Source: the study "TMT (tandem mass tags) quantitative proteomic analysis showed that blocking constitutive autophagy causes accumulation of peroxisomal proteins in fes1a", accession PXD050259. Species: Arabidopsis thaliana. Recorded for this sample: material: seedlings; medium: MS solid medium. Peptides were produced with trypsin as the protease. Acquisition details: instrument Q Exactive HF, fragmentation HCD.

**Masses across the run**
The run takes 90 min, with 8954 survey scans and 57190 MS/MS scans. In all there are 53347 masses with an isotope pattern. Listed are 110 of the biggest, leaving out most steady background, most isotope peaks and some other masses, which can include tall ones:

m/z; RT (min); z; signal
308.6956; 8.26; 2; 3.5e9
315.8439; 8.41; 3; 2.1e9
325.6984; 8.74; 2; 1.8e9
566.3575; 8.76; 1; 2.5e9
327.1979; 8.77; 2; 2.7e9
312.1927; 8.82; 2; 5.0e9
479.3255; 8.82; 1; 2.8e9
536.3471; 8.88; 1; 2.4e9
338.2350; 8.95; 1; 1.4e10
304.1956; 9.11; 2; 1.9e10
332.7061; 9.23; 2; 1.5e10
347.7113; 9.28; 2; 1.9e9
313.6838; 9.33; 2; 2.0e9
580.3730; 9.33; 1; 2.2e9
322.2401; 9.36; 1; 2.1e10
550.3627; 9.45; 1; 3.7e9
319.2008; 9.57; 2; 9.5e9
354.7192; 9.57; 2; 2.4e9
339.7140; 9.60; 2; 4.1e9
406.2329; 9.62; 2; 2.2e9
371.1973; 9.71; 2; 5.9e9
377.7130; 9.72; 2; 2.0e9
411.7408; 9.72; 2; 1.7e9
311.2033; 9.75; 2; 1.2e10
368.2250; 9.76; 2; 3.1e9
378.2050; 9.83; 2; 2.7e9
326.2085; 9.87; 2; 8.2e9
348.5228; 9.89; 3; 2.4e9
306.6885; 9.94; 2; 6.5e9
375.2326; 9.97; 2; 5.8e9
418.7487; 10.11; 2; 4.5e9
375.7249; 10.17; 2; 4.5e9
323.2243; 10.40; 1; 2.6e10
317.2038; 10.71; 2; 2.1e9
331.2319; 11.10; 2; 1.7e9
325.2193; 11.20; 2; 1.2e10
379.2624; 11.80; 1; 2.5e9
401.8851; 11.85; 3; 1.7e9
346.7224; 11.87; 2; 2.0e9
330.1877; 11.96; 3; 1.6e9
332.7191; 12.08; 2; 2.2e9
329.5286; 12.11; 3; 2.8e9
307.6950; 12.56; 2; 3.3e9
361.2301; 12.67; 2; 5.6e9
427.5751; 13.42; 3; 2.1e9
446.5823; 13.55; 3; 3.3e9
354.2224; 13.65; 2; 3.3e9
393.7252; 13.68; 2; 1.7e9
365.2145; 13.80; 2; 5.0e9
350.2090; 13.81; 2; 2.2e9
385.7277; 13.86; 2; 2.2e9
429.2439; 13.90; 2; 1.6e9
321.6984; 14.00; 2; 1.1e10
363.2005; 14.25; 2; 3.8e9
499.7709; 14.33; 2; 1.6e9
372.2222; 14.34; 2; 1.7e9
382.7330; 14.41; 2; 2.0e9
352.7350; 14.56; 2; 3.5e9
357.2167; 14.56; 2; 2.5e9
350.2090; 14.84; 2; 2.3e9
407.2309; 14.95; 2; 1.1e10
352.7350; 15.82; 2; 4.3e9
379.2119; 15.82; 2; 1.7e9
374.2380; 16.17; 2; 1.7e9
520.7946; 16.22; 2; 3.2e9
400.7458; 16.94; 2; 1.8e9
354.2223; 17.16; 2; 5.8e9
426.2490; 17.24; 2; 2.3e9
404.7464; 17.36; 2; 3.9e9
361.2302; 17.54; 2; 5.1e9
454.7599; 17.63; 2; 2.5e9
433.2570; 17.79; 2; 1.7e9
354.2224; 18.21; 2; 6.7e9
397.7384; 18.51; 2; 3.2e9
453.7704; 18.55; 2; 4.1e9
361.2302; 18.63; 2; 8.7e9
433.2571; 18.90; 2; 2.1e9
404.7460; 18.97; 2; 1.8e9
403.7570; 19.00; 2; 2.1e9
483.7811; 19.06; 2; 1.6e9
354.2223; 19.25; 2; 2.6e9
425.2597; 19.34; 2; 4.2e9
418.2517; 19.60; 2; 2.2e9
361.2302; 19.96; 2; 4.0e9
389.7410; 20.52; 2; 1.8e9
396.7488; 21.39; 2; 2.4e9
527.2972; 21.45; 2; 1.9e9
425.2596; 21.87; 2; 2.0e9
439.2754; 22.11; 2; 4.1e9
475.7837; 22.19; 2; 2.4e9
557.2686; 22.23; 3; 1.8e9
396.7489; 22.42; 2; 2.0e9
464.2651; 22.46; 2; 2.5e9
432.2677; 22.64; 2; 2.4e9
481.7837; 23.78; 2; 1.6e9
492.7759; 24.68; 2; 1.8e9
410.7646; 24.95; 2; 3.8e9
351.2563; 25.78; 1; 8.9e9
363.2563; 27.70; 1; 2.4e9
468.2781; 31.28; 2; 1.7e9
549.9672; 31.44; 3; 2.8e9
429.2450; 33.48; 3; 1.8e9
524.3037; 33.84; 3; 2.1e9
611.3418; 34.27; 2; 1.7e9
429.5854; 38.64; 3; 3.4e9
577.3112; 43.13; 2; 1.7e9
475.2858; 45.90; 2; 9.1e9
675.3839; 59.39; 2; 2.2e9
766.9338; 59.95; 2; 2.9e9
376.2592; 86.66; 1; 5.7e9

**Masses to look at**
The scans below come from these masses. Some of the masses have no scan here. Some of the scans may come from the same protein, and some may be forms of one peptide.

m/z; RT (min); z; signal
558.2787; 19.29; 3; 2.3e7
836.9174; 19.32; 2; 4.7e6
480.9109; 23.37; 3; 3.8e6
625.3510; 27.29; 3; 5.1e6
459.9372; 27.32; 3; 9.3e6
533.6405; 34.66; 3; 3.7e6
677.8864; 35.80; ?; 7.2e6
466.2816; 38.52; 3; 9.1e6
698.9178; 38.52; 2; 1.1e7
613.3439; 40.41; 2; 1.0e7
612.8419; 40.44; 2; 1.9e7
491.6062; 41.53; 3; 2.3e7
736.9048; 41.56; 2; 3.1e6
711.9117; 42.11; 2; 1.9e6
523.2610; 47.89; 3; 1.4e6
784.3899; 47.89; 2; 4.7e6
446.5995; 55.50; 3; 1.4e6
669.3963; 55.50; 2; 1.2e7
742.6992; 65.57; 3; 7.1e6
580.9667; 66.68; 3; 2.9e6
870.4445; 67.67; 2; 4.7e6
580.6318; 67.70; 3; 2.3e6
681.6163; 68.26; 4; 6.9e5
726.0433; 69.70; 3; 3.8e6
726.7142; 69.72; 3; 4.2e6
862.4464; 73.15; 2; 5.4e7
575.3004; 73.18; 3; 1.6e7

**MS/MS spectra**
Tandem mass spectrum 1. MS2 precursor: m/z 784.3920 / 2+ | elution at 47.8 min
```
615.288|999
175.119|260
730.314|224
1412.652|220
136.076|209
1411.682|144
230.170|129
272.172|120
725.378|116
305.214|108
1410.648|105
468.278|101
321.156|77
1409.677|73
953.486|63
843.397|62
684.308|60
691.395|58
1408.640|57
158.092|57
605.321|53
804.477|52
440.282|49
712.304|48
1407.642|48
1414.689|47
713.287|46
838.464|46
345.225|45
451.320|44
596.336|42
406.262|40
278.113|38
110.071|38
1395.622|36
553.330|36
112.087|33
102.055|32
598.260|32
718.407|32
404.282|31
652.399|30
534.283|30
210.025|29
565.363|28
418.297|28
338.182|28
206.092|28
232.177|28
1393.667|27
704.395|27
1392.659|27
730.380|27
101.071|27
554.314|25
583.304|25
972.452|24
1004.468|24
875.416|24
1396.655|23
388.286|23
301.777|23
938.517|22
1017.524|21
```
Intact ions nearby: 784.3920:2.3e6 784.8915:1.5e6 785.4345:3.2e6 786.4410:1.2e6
What each peak is:
175.119  y1
338.182  y2
615.288  y5
730.314  y6
843.397  y7
468.278  b1
596.336  b2
725.378  b3
838.464  b4
953.486  b5
1393.667  b9
158.092  y1-NH3
321.156  y2-NH3
598.260  y5-NH3
713.287  y6-NH3
440.282  a1
278.113  GGY internal
101.071  immonium Q
102.055  immonium E
112.087  immonium R-NH3
136.076  immonium Y
305.214  intact tag
Interpretation: (tmtpro)-YQEIN(deam)GGYYR, 0.99
Protein: Flavin-containing monooxygenase FMO GS-OX5 (FMOGS-OX5, A8MRX0)

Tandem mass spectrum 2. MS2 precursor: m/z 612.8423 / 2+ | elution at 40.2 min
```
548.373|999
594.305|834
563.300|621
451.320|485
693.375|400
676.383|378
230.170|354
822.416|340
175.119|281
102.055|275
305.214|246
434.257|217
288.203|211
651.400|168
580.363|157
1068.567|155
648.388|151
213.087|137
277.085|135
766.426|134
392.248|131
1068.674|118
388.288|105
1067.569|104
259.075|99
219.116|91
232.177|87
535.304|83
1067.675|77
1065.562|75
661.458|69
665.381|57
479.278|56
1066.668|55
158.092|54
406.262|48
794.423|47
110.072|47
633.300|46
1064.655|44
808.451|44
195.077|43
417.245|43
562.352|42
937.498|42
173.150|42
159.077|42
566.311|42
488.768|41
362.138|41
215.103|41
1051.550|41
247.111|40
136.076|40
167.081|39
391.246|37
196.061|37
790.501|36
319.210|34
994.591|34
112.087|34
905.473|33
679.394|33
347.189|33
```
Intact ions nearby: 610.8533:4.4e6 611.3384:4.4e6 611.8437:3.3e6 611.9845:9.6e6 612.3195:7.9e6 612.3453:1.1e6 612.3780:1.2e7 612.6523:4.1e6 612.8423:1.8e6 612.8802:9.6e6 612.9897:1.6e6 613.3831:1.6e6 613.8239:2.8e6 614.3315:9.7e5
What each peak is:
175.119  y1
288.203  y2
417.245  y3
392.248  b1
479.278  b2
566.311  b3
679.394  b4
158.092  y1-NH3
102.055  immonium E
112.087  immonium R-NH3
305.214  intact tag
Interpretation: (tmtpro)-SSSLEEIR, 0.90
Protein: Presequence protease 1, chloroplastic/mitochondrial (PREP1, Q9LJL3) (or a close relative)
Probably mixed in: (tmtpro)-SSDVEM(ox)VDAEK(tmtpro), charge 3, m/z 611.98; its peaks: y1 451.320, y2 580.363, b3 594.305, y3 651.400, b4 693.375, y4 766.426, b5 822.416

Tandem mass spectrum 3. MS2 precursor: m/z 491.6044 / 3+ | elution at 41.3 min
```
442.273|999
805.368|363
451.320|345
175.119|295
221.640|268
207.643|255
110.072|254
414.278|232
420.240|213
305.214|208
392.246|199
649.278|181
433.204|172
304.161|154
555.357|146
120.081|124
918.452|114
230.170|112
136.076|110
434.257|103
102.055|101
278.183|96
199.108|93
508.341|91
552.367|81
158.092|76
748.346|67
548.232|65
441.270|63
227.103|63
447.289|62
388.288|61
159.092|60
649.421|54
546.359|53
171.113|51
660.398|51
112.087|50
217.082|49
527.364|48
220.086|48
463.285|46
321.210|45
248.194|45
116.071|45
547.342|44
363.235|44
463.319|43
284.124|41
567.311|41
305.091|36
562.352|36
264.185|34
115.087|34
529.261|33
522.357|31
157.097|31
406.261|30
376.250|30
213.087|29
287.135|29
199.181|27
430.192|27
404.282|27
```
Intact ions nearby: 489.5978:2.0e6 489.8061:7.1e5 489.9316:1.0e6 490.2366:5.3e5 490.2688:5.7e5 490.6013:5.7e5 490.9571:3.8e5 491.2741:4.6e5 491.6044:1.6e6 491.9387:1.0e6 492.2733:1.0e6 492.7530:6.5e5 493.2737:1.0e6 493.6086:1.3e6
What each peak is:
175.119  y1
304.161  y2
433.204  y3
548.232  y4
649.278  y5
748.346  y6
805.368  y7
918.452  y8
442.273  b1
221.640  b1 2+
555.357  b2
278.183  b2 2+
363.235  b4 2+
158.092  y1-NH3
287.135  y2-NH3
414.278  a1
527.364  a2
157.097  GV internal
171.113  LG internal
217.082  TD internal
102.055  immonium E
110.072  immonium H
112.087  immonium R-NH3
305.214  intact tag
Interpretation: (tmtpro)-HLLGVTDEER, 0.99
Protein: Presequence protease 1, chloroplastic/mitochondrial (PREP1, Q9LJL3)

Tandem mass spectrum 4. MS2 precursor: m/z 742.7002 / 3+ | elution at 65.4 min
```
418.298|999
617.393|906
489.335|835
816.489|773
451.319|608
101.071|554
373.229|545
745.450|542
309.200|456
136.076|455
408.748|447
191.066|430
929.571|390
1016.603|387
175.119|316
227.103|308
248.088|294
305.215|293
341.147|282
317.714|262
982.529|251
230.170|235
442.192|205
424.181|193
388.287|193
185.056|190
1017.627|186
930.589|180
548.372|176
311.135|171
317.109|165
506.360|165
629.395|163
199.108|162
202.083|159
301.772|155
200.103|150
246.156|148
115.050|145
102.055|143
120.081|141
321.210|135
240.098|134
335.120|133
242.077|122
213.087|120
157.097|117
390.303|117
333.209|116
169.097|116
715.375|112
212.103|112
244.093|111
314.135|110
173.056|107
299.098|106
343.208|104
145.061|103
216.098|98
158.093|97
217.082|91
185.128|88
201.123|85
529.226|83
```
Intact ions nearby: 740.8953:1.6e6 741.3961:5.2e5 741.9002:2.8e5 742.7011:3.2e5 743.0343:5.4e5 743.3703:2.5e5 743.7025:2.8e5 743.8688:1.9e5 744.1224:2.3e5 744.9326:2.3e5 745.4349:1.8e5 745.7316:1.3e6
What each peak is:
191.066  y2
248.088  y3
335.120  y4
418.298  b1
489.335  b2
617.393  b3
745.450  b4
816.489  b5
929.571  b6
1016.603  b7
173.056  y2-H2O
317.109  y4-H2O
390.303  a1
115.050  GG internal
145.061  SG internal
157.097  GV internal
185.128  AL internal
199.108  PE-CO internal
200.103  AQ internal
201.123  LS internal
202.083  SGG internal
216.098  NT internal
227.103  PE internal
244.093  EN internal
314.135  SPE internal
341.147  PEN internal
442.192  PENT internal
101.071  immonium Q
102.055  immonium E
136.076  immonium Y
305.215  intact tag
Interpretation: (tmtpro)-IAQQALSPENTYGVDSGGD, 0.99
Protein: Presequence protease 1, chloroplastic/mitochondrial (PREP1, Q9LJL3)

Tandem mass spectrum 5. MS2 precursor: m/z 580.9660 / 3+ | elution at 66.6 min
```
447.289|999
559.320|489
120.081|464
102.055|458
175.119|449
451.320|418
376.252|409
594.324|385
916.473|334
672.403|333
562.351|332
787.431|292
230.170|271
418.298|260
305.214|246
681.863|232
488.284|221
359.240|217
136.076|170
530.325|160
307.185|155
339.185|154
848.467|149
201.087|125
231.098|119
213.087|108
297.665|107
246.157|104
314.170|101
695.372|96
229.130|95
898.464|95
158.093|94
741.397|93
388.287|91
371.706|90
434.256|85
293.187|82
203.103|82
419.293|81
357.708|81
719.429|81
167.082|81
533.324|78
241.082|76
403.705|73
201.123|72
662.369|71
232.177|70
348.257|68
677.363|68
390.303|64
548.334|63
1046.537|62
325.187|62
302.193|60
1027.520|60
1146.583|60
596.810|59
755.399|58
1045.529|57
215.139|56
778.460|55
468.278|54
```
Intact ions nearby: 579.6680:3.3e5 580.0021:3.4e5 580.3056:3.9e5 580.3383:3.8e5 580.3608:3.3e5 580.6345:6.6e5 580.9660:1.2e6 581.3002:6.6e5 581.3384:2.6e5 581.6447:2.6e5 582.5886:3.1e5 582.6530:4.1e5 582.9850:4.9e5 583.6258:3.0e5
What each peak is:
175.119  y1
246.157  y2
359.240  y3
488.284  y4
559.320  y5
672.403  y6
787.431  y7
916.473  y8
376.252  b1
447.289  b2
594.324  b3
695.372  b4
158.093  y1-NH3
229.130  y2-NH3
898.464  y8-H2O
530.325  b3-CH4SO
677.363  b4-H2O
348.257  a1
419.293  a2
201.087  AE internal
203.103  TE-CO internal
213.087  TE-H2O internal
231.098  TE internal
314.170  LAE internal
102.055  immonium E
305.214  intact tag
Interpretation: (tmtpro)-AAM(ox)TEEDLAELAR as its M+1 isotope, 0.99
Protein: Presequence protease 1, chloroplastic/mitochondrial (PREP1, Q9LJL3)

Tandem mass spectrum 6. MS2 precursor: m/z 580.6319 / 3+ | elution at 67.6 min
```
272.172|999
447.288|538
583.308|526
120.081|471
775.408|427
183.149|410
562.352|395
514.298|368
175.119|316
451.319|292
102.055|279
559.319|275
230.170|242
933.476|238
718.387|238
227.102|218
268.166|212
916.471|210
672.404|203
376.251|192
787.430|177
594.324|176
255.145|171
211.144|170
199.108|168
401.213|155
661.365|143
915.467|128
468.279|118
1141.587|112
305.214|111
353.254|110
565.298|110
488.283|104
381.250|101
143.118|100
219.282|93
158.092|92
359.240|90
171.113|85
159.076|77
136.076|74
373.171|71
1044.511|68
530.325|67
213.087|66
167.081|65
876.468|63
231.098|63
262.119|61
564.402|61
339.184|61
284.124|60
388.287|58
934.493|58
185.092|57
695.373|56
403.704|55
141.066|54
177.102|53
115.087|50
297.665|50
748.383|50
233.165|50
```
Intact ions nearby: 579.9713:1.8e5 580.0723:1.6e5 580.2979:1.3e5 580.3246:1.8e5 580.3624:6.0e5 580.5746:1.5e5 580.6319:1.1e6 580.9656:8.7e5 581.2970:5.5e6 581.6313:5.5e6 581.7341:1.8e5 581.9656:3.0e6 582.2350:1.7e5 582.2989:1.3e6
What each peak is:
175.119  y1
359.240  y3
488.283  y4
559.319  y5
672.404  y6
787.430  y7
916.471  y8
376.251  b1
447.288  b2
594.324  b3
695.373  b4
158.092  y1-NH3
530.325  b3-CH4SO
102.055  immonium E
305.214  intact tag
Interpretation: (tmtpro)-AAM(ox)TEEDLAELAR, 0.99
Protein: Presequence protease 1, chloroplastic/mitochondrial (PREP1, Q9LJL3)

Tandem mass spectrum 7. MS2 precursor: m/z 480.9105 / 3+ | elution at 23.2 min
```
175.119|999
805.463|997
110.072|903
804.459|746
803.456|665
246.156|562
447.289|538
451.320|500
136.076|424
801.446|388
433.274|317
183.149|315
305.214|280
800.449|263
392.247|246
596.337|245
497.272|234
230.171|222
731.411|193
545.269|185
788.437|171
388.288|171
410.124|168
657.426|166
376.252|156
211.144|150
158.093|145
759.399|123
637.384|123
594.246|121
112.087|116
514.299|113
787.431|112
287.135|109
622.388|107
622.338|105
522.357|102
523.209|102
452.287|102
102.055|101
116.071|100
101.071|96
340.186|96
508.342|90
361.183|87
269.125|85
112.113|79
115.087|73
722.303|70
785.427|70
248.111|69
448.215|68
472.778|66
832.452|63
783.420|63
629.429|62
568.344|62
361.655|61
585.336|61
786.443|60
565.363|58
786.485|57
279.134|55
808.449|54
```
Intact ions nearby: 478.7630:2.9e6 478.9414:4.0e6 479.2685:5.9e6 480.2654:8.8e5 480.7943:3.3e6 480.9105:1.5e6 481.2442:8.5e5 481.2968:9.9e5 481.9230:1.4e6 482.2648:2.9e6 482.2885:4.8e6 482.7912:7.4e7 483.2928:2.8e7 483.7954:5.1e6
What each peak is:
175.119  y1
246.156  y2
361.183  y3
448.215  y4
545.269  y5
433.274  b1
596.337  b2
759.399  b3
158.093  y1-NH3
568.344  a2
731.411  a3
101.071  immonium Q
110.072  immonium H
112.087  immonium R-NH3
136.076  immonium Y
305.214  intact tag
Interpretation: (tmtpro)-QYYHPSN(deam)AR, 0.99
Protein: Presequence protease 1, chloroplastic/mitochondrial (PREP1, Q9LJL3) (or a close relative)

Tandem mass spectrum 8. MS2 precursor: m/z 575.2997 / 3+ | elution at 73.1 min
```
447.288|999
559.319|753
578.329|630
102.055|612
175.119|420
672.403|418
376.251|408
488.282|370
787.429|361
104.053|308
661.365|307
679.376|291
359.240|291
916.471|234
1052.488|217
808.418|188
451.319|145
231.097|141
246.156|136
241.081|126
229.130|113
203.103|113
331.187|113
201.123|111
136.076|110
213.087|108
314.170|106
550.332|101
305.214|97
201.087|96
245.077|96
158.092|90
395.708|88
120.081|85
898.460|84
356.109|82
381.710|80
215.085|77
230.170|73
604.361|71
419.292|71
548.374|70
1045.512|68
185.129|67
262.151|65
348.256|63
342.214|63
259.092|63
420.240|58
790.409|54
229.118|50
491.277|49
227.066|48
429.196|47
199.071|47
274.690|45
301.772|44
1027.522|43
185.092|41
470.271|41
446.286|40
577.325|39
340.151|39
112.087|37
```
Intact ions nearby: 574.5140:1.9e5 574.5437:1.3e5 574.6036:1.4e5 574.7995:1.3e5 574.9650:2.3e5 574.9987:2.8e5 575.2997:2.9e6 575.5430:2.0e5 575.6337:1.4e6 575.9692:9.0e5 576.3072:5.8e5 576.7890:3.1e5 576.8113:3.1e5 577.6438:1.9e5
Compared with scan 6, this peptide measures about 16.00 Da lighter. The peaks in common include that scan's b2, y1, y3, y4, y5, y6, y7 and y8. Moved by the same mass: scan 6's b3 to 578.329, b4 to 679.376.
What each peak is:
175.119  y1
246.156  y2
359.240  y3
488.282  y4
559.319  y5
672.403  y6
787.429  y7
916.471  y8
1045.512  y9
376.251  b1
447.288  b2
578.329  b3
679.376  b4
808.418  b5
1052.488  b7
158.092  y1-NH3
229.130  y2-NH3
342.214  y3-NH3
470.271  y4-H2O
898.460  y8-H2O
661.365  b4-H2O
790.409  b5-H2O
348.256  a1
419.292  a2
550.332  a3
185.129  LA internal
201.087  AE internal
201.123  DL-CO internal
203.103  TE-CO internal
213.087  TE-H2O internal
227.066  ED-H2O internal
229.118  DL internal
231.097  TE internal
241.081  EE-H2O internal
245.077  ED internal
259.092  EE internal
314.170  LAE internal
429.196  EDLA internal
102.055  immonium E
104.053  immonium M
112.087  immonium R-NH3
305.214  intact tag
Interpretation: (tmtpro)-AAMTEEDLAELAR, 0.99
Protein: Presequence protease 1, chloroplastic/mitochondrial (PREP1, Q9LJL3)

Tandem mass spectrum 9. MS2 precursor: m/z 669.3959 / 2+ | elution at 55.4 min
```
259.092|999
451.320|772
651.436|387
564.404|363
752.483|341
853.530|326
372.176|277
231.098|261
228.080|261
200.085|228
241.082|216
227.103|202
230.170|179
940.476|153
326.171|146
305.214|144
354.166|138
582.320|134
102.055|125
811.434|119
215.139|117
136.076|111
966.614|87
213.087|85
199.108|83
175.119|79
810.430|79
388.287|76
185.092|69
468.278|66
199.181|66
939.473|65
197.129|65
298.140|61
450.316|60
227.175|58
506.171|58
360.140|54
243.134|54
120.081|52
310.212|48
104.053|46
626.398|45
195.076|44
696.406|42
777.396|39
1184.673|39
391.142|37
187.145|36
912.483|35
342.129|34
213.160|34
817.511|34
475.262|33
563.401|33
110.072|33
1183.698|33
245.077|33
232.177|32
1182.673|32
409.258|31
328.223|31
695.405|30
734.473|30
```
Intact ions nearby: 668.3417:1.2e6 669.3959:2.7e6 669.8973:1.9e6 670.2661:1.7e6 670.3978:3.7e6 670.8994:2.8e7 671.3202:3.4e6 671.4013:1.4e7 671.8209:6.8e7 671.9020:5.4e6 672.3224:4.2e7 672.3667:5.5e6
What each peak is:
451.320  y1
564.404  y2
651.436  y3
752.483  y4
853.530  y5
966.614  y6
259.092  b2
372.176  b3
734.473  y4-H2O
241.082  b2-H2O
354.166  b3-H2O
102.055  a1
231.098  a2
187.145  LT-CO internal
197.129  LT-H2O internal
199.181  IL-CO internal
215.139  LT internal
227.175  IL internal
243.134  EI internal
310.212  ILT-H2O internal
328.223  ILT internal
305.214  intact tag
Interpretation: EEILTTSLK(tmtpro), 0.99
Protein: Presequence protease 1, chloroplastic/mitochondrial (PREP1, Q9LJL3)

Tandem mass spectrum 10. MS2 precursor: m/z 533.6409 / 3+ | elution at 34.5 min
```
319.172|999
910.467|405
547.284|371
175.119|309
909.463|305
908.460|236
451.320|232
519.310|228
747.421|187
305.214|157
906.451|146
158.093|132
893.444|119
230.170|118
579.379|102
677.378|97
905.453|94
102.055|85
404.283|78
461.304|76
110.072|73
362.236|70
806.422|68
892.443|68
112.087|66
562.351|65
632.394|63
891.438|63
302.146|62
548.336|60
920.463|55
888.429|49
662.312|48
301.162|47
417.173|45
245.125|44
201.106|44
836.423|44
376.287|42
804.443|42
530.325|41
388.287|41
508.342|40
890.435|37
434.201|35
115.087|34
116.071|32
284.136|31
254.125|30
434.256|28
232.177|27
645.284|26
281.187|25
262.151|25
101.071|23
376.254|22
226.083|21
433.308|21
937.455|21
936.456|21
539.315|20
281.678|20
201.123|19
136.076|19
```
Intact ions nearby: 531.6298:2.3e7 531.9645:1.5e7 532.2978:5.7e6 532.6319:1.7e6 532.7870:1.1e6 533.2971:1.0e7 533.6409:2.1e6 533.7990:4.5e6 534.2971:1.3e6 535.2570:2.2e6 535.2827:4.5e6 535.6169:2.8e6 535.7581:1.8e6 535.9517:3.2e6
What each peak is:
451.320  y1
579.379  y2
362.236  b1
461.304  b2
548.336  b3
677.378  b4
806.422  b5
920.463  b6
562.351  y2-NH3
281.678  y2-NH3 2+
530.325  b3-H2O
433.308  a2
101.071  immonium Q
102.055  immonium E
305.214  intact tag
Interpretation: (tmtpro)-GVSEENVQK(tmtpro) as its M+1 isotope, 0.90
Protein: Presequence protease 1, chloroplastic/mitochondrial (PREP1, Q9LJL3)

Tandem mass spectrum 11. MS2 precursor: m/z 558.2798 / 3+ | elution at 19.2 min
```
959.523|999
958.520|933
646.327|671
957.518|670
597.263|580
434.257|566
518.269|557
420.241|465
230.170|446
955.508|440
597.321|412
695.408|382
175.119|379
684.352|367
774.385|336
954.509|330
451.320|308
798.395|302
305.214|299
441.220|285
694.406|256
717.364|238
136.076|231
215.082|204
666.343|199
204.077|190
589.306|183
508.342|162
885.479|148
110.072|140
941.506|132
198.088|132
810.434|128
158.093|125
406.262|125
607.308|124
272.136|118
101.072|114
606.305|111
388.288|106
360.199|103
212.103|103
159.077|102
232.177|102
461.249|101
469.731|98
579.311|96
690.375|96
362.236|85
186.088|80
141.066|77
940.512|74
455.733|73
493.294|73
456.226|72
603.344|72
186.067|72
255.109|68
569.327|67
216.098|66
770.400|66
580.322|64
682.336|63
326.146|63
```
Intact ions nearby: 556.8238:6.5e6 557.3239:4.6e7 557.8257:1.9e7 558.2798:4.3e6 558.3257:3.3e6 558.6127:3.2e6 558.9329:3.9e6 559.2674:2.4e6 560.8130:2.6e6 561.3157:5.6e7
What each peak is:
175.119  y1
360.199  y3
461.249  y4
518.269  y5
589.306  y6
646.327  y7
717.364  y8
774.385  y9
434.257  b1
597.321  b2
684.352  b3
798.395  b4
158.093  y1-NH3
272.136  y2-NH3
579.311  b2-H2O
666.343  b3-H2O
406.262  a1
569.327  a2
770.400  a4
186.088  GAG internal
136.076  immonium Y
305.214  intact tag
Interpretation: (tmtpro)-EYSNTGAGAGTANR, 0.99
Protein: Pectinesterase/pectinesterase inhibitor 3 (PME3, O49006)

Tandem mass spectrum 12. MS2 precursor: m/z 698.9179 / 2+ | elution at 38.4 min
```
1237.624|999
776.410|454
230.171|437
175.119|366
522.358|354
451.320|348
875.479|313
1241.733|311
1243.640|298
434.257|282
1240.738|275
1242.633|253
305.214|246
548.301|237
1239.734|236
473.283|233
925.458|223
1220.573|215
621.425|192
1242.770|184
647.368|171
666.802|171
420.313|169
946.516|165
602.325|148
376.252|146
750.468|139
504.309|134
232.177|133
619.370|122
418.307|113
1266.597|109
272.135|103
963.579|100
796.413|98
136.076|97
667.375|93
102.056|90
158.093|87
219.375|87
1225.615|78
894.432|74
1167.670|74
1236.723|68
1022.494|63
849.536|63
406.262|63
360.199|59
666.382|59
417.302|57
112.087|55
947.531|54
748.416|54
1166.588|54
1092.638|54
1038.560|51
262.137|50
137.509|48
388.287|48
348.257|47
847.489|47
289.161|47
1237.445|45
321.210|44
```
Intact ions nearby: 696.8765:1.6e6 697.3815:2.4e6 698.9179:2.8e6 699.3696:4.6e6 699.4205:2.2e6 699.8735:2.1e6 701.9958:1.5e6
What each peak is:
451.320  y1
522.358  y2
621.425  y3
750.468  y4
849.536  y5
963.579  y6
434.257  b1
548.301  b2
647.368  b3
776.410  b4
875.479  b5
946.516  b6
473.283  y6-H2O 2+
406.262  a1
619.370  a3
748.416  a4
847.489  a5
102.056  immonium E
305.214  intact tag
Interpretation: (tmtpro)-ENVEVAK(tmtpro), 0.99
Protein: Pectinesterase/pectinesterase inhibitor 3 (PME3, O49006)
Probably mixed in: (tmtpro)-AQYEEIANR, charge 2, m/z 699.37; its peaks: y1 175.119, y2 289.161, y3 360.199, b2 504.309, y5 602.325, b3 667.375, b4 796.413, y7 894.432, b5 925.458, y8 1022.494

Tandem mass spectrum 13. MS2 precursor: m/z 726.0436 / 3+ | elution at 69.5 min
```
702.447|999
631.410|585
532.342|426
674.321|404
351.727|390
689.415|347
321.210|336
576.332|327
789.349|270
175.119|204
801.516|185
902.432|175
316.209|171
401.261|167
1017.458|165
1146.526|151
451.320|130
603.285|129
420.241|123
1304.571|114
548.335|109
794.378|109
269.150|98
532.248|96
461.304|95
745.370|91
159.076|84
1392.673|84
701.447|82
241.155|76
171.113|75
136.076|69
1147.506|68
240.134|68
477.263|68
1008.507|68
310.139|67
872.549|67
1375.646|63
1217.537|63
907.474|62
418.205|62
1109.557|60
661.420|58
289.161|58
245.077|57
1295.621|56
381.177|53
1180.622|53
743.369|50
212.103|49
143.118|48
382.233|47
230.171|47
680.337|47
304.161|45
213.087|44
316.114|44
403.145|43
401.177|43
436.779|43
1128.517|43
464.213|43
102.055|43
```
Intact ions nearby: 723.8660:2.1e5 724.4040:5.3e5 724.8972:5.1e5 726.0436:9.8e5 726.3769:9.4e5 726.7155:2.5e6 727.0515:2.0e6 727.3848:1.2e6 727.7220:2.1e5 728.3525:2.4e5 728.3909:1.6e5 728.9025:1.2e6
What each peak is:
175.119  y1
304.161  y2
418.205  y3
532.248  y4
603.285  y5
674.321  y6
789.349  y7
902.432  y8
1017.458  y9
1217.537  y11
1304.571  y12
461.304  b2
532.342  b3
631.410  b4
702.447  b5
801.516  b6
872.549  b7
401.177  y3-NH3
143.118  VA-CO internal
159.076  AS internal
171.113  VA internal
245.077  ED internal
316.114  AED internal
403.145  SAED internal
102.055  immonium E
Interpretation: (tmtpro)-GVAVAVASAEDIDAANNER, 0.99
Protein: Presequence protease 1, chloroplastic/mitochondrial (PREP1, Q9LJL3)

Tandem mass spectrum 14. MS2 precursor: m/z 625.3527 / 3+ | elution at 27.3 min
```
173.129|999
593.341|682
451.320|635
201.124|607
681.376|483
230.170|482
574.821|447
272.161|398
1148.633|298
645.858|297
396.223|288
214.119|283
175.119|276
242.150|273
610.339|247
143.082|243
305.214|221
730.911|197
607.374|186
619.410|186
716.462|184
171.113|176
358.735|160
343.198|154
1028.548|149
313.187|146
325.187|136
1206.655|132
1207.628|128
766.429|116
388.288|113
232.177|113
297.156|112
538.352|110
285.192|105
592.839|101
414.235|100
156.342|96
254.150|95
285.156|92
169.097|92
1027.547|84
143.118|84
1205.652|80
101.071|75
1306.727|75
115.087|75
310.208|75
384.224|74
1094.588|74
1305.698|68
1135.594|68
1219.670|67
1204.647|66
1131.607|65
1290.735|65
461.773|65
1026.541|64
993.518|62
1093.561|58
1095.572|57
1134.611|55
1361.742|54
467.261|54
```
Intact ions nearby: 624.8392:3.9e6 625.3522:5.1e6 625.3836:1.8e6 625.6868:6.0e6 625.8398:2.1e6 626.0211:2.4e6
What each peak is:
175.119  y1
461.773  y5 2+
1148.633  y7
574.821  y7 2+
1219.670  y8
610.339  y8 2+
645.858  y9 2+
1361.742  y10
681.376  y10 2+
730.911  y11 2+
766.429  y12 2+
201.124  b2
272.161  b3
343.198  b4
414.235  b5
1131.607  y7-NH3
254.150  b3-H2O
325.187  b4-H2O
396.223  b5-H2O
173.129  a2
115.087  AA-CO internal
143.082  AA internal
143.118  VA-CO internal
169.097  AP internal
171.113  VA internal
214.119  AAA internal
242.150  VAA internal
313.187  VAAA internal
305.214  intact tag
Interpretation: TVAAAVAAAPENSNK(tmtpro)R, 0.99
Protein: Pectinesterase/pectinesterase inhibitor 3 (PME3, O49006)

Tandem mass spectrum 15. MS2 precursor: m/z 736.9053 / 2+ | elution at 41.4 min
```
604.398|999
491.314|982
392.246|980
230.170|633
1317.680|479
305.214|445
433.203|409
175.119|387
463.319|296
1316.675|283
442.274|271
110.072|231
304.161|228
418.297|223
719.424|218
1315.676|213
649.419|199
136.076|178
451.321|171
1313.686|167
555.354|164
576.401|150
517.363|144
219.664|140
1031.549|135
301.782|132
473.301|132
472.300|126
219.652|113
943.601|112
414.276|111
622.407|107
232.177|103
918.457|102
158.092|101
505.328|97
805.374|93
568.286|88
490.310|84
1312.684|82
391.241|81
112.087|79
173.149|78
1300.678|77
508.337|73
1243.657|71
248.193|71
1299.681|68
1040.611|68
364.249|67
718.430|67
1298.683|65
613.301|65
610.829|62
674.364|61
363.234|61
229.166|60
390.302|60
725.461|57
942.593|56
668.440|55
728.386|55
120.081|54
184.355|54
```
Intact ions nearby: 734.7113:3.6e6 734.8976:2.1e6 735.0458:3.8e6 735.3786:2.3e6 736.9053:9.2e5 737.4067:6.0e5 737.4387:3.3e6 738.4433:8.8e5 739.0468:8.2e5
Same neutral mass as scan 3, in a different charge state and at about the same time. Shared peaks include scan 3's b1, b2, y1, y2, y3, y7 and y8.
What each peak is:
175.119  y1
304.161  y2
433.203  y3
805.374  y7
918.457  y8
1031.549  y9
442.274  b1
555.354  b2
668.440  b3
725.461  b4
1040.611  b7
1298.683  b9
158.092  y1-NH3
414.276  a1
728.386  prec-NH3 2+
110.072  immonium H
112.087  immonium R-NH3
305.214  intact tag
1299.681  b9 13C
1300.678  b9 13C2
Interpretation: (tmtpro)-HLLGVTDEER, 0.99
Protein: Presequence protease 1, chloroplastic/mitochondrial (PREP1, Q9LJL3)

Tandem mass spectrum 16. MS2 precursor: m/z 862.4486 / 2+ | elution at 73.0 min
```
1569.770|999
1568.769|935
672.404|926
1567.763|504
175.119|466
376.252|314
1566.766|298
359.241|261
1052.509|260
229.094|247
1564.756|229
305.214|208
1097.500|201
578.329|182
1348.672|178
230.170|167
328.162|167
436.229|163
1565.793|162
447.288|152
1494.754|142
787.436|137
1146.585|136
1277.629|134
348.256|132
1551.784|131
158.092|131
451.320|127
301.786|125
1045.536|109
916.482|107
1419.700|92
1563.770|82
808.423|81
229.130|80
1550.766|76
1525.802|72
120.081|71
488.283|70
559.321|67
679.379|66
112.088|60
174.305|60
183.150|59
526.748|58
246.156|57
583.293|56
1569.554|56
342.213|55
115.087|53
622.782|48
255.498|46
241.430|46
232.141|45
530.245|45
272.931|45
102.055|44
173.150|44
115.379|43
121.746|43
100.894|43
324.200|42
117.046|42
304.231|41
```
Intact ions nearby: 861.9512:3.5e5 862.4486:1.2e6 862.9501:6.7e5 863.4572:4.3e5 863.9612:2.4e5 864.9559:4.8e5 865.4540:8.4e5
Same neutral mass as scan 8, in a different charge state and at about the same time. Recurring here: scan 8's y1, y2, y3, y4, y5, y6, y7 and y8.
What each peak is:
175.119  y1
246.156  y2
359.241  y3
488.283  y4
559.321  y5
672.404  y6
787.436  y7
916.482  y8
1045.536  y9
1146.585  y10
1277.629  y11
376.252  b1
447.288  b2
578.329  b3
679.379  b4
808.423  b5
1052.509  b7
158.092  y1-NH3
229.130  y2-NH3
342.213  y3-NH3
348.256  a1
102.055  immonium E
112.088  immonium R-NH3
305.214  intact tag
Interpretation: (tmtpro)-AAMTEEDLAELAR, 0.99
Protein: Presequence protease 1, chloroplastic/mitochondrial (PREP1, Q9LJL3)

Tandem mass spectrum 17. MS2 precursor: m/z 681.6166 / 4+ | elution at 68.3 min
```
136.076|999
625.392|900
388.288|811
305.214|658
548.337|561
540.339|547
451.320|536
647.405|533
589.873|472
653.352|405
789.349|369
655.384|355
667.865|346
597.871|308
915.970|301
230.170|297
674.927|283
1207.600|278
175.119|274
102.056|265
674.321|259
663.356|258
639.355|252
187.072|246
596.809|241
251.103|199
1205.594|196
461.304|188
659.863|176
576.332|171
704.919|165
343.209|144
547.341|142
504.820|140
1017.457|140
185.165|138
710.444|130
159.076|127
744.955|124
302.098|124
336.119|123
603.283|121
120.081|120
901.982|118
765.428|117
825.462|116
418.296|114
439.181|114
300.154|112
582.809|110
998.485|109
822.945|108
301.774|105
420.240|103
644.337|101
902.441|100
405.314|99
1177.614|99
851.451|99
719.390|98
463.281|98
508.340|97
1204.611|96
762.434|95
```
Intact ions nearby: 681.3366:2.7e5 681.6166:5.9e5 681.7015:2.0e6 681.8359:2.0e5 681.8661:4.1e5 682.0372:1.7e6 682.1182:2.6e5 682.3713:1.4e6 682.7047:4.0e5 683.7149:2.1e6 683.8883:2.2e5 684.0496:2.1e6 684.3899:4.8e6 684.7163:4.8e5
Against scan 13, the neutral mass is about 547.33 Da heavier. Shared peaks include that scan's y1, y5, y6, y7, y8 and y9.
What each peak is:
175.119  y1
603.283  y5
674.321  y6
789.349  y7
902.441  y8
1017.457  y9
420.240  b1
504.820  b4 2+
540.339  b5 2+
589.873  b6 2+
625.392  b7 2+
674.927  b8 2+
710.444  b9 2+
744.955  b10-H2O 2+
300.154  IDA internal
102.056  immonium E
305.214  intact tag
Interpretation: (tmtpro)-DK(tmtpro)GVAVAVASAEDIDAANNER, 0.99
Protein: Presequence protease 1, chloroplastic/mitochondrial (PREP1, Q9LJL3)

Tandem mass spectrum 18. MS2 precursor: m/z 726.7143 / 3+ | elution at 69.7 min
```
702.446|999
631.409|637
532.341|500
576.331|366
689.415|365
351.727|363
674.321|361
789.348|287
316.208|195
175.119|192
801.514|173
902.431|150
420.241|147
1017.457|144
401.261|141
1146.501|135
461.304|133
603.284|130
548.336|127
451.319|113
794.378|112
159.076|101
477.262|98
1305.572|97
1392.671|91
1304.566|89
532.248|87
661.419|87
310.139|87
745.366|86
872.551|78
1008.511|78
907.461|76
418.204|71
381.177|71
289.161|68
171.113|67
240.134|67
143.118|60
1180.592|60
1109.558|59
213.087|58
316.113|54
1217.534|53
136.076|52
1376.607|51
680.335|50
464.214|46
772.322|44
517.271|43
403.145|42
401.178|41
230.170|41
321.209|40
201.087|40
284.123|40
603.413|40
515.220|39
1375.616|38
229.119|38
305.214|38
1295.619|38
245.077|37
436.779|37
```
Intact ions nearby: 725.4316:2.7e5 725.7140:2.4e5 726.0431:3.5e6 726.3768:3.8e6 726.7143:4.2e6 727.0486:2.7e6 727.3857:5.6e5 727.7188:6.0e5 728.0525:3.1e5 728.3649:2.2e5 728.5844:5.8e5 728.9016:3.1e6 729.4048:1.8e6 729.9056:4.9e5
What each peak is:
175.119  y1
418.204  y3
532.248  y4
603.284  y5
674.321  y6
789.348  y7
902.431  y8
1017.457  y9
1146.501  y10
1217.534  y11
1304.566  y12
1375.616  y13
461.304  b2
532.341  b3
631.409  b4
702.446  b5
801.514  b6
872.551  b7
401.178  y3-NH3
515.220  y4-NH3
772.322  y7-NH3
603.413  a4
143.118  VA-CO internal
159.076  AS internal
171.113  VA internal
201.087  AE internal
229.119  DI internal
245.077  ED internal
316.113  AED internal
403.145  SAED internal
305.214  intact tag
1305.572  y12 13C
Interpretation: (tmtpro)-GVAVAVASAEDIDAANNER as its M+2 isotope, 0.99
Protein: Presequence protease 1, chloroplastic/mitochondrial (PREP1, Q9LJL3)

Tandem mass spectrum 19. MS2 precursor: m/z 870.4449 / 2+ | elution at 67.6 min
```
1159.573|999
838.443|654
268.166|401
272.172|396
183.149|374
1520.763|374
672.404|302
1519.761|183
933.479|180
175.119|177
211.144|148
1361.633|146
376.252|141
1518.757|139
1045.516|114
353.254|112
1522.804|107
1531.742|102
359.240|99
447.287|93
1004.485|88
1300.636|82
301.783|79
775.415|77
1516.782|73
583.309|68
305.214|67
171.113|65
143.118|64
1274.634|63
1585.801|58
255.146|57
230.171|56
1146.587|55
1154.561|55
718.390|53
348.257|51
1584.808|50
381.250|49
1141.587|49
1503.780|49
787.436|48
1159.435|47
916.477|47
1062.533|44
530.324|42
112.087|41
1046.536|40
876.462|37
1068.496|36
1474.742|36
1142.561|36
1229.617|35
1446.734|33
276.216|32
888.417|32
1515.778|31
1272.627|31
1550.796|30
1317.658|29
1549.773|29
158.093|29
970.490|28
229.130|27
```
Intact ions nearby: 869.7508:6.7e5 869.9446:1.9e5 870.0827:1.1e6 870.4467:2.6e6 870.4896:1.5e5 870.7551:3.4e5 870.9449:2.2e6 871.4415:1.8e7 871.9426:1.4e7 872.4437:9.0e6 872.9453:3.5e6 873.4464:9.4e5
The same neutral mass as scan 6, at another charge and at about the same time. Shared peaks include scan 6's b1, b2, y1, y3, y6, y7 and y8.
What each peak is:
175.119  y1
359.240  y3
672.404  y6
787.436  y7
916.477  y8
1045.516  y9
376.252  b1
447.287  b2
158.093  y1-NH3
229.130  y2-NH3
1300.636  y12-CH4SO
530.324  b3-CH4SO
1004.485  b7-CH4SO
1317.658  b10-CH4SO
348.257  a1
838.443  prec-CH4SO 2+
112.087  immonium R-NH3
305.214  intact tag
Interpretation: (tmtpro)-AAM(ox)TEEDLAELAR, 0.99
Protein: Presequence protease 1, chloroplastic/mitochondrial (PREP1, Q9LJL3)

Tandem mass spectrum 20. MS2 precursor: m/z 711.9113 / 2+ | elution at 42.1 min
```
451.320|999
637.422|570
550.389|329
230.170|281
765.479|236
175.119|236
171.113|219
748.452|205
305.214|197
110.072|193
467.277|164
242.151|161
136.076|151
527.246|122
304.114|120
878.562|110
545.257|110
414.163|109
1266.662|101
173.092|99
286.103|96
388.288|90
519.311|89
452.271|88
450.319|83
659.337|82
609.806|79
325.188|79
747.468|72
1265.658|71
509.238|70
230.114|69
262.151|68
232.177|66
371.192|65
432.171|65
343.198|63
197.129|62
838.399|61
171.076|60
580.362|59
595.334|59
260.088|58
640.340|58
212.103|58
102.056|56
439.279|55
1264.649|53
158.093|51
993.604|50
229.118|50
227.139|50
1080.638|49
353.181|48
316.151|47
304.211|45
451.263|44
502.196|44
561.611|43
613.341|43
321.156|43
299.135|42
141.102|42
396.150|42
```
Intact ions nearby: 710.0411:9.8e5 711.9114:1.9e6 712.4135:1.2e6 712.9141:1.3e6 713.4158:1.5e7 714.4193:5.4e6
What each peak is:
451.320  y1
550.389  y2
637.422  y3
765.479  y4
878.562  y5
171.113  b2
242.151  b3
343.198  b4
545.257  b6
747.468  y4-H2O
748.452  y4-NH3
325.188  b4-H2O
527.246  b6-H2O
173.092  AT internal
212.103  GAT-H2O internal
229.118  DL internal
230.114  GAT internal
286.103  TSD-H2O internal
304.114  TSD internal
316.151  SDL internal
305.214  intact tag
Interpretation: IGATSDLQSVK(tmtpro), 0.99
Protein: Pectinesterase/pectinesterase inhibitor 3 (PME3, O49006)

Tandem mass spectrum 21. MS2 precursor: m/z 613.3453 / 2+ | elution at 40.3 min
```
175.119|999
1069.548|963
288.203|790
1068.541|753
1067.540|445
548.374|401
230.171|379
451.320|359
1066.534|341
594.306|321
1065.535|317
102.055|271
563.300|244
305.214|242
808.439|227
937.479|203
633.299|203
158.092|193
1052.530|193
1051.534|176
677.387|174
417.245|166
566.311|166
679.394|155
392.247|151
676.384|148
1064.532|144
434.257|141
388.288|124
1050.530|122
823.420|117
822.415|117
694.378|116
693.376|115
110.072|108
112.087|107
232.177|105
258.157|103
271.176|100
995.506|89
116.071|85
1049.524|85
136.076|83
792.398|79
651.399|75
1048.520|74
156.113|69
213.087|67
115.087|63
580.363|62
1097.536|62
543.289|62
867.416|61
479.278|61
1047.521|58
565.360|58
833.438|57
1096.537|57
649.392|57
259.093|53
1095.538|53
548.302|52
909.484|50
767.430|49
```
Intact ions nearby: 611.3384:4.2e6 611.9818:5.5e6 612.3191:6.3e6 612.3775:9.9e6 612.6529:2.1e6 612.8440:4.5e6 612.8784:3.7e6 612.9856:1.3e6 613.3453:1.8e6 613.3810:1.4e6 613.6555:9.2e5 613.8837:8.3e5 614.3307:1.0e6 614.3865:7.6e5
What each peak is:
175.119  y1
288.203  y2
417.245  y3
833.438  y7
392.247  b1
479.278  b2
566.311  b3
679.394  b4
808.439  b5
937.479  b6
158.092  y1-NH3
271.176  y2-NH3
548.302  b3-H2O
651.399  a4
909.484  a6
102.055  immonium E
112.087  immonium R-NH3
305.214  intact tag
Interpretation: (tmtpro)-SSSLEEIR as its M+1 isotope, 0.99
Protein: Presequence protease 1, chloroplastic/mitochondrial (PREP1, Q9LJL3) (or a close relative)

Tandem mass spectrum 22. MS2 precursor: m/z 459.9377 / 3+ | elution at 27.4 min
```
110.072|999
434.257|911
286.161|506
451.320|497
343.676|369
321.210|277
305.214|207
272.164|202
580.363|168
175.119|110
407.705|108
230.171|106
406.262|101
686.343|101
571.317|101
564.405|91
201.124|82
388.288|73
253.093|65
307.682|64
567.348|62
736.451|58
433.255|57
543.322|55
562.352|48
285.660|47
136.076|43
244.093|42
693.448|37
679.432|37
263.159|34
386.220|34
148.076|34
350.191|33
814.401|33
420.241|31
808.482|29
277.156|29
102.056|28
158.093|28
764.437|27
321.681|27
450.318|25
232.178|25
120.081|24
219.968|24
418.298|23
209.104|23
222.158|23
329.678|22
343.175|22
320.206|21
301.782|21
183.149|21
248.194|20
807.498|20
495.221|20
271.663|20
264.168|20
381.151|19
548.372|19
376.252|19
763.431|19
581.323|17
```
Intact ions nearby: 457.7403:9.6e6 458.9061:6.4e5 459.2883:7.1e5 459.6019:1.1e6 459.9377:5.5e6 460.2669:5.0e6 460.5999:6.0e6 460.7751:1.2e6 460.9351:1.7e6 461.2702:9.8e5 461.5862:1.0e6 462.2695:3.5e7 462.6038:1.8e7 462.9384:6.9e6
What each peak is:
451.320  y1
564.405  y2
679.432  y3
736.451  y4
807.498  y5
434.257  b1
571.317  b2
286.161  b2 2+
321.681  b3 2+
350.191  b4 2+
814.401  b5
407.705  b5 2+
277.156  b2-H2O 2+
406.262  a1
543.322  a2
209.104  HA internal
244.093  AGD internal
381.151  HAGD internal
102.056  immonium E
110.072  immonium H
305.214  intact tag
Interpretation: (tmtpro)-EHAGDLK(tmtpro), 0.99
Protein: Pectinesterase/pectinesterase inhibitor 3 (PME3, O49006)

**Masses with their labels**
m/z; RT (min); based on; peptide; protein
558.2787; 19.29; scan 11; (tmtpro)-EYSNTGAGAGTANR; PME3
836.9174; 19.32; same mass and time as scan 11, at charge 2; (tmtpro)-EYSNTGAGAGTANR; PME3
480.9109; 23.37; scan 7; (tmtpro)-QYYHPSN(deam)AR; PREP1 (or a close relative)
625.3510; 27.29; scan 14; TVAAAVAAAPENSNK(tmtpro)R; PME3
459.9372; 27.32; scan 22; (tmtpro)-EHAGDLK(tmtpro); PME3
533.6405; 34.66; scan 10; (tmtpro)-GVSEENVQK(tmtpro) as its M+1 isotope; PREP1
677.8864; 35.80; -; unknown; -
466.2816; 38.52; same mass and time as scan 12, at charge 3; (tmtpro)-ENVEVAK(tmtpro); PME3
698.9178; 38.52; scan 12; (tmtpro)-ENVEVAK(tmtpro); PME3
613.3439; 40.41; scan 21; (tmtpro)-SSSLEEIR as its M+1 isotope; PREP1 (or a close relative)
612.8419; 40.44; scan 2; (tmtpro)-SSSLEEIR; PREP1 (or a close relative)
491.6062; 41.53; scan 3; (tmtpro)-HLLGVTDEER; PREP1
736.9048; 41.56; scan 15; (tmtpro)-HLLGVTDEER; PREP1
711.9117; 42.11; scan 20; IGATSDLQSVK(tmtpro); PME3
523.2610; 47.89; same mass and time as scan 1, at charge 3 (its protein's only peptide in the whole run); (tmtpro)-YQEIN(deam)GGYYR; FMOGS-OX5 (rests on one peptide)
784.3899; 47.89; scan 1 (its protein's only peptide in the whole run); (tmtpro)-YQEIN(deam)GGYYR; FMOGS-OX5 (rests on one peptide)
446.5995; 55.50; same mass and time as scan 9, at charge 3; EEILTTSLK(tmtpro); PREP1
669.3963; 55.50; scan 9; EEILTTSLK(tmtpro); PREP1
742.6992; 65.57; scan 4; (tmtpro)-IAQQALSPENTYGVDSGGD; PREP1
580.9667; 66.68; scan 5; (tmtpro)-AAM(ox)TEEDLAELAR as its M+1 isotope; PREP1
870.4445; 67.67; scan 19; (tmtpro)-AAM(ox)TEEDLAELAR; PREP1
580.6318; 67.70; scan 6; (tmtpro)-AAM(ox)TEEDLAELAR; PREP1
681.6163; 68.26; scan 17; (tmtpro)-DK(tmtpro)GVAVAVASAEDIDAANNER; PREP1
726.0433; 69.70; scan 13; (tmtpro)-GVAVAVASAEDIDAANNER; PREP1
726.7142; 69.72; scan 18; (tmtpro)-GVAVAVASAEDIDAANNER as its M+2 isotope; PREP1
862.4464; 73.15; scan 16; (tmtpro)-AAMTEEDLAELAR; PREP1
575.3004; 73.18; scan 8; (tmtpro)-AAMTEEDLAELAR; PREP1

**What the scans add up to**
- Scans 2, 3, 4, 5, 6, 7, 8, 9, 10, 13, 15, 16, 17, 18, 19 and 21: 9 peptides of Presequence protease 1, chloroplastic/mitochondrial (PREP1, Q9LJL3). These scans cover residues 277-295, 313-321, 452-460, 589-601, 827-834, 1014-1023, 1028-1036 and 1050-1070 of its 1080 residues. 2 of the peptides could also come from a close relative.
- Scans 11, 12, 14, 20 and 22: 5 peptides of Pectinesterase/pectinesterase inhibitor 3 (PME3, O49006). These scans cover residues 159-165, 294-309, 321-327, 479-489 and 538-551 of its 592 residues.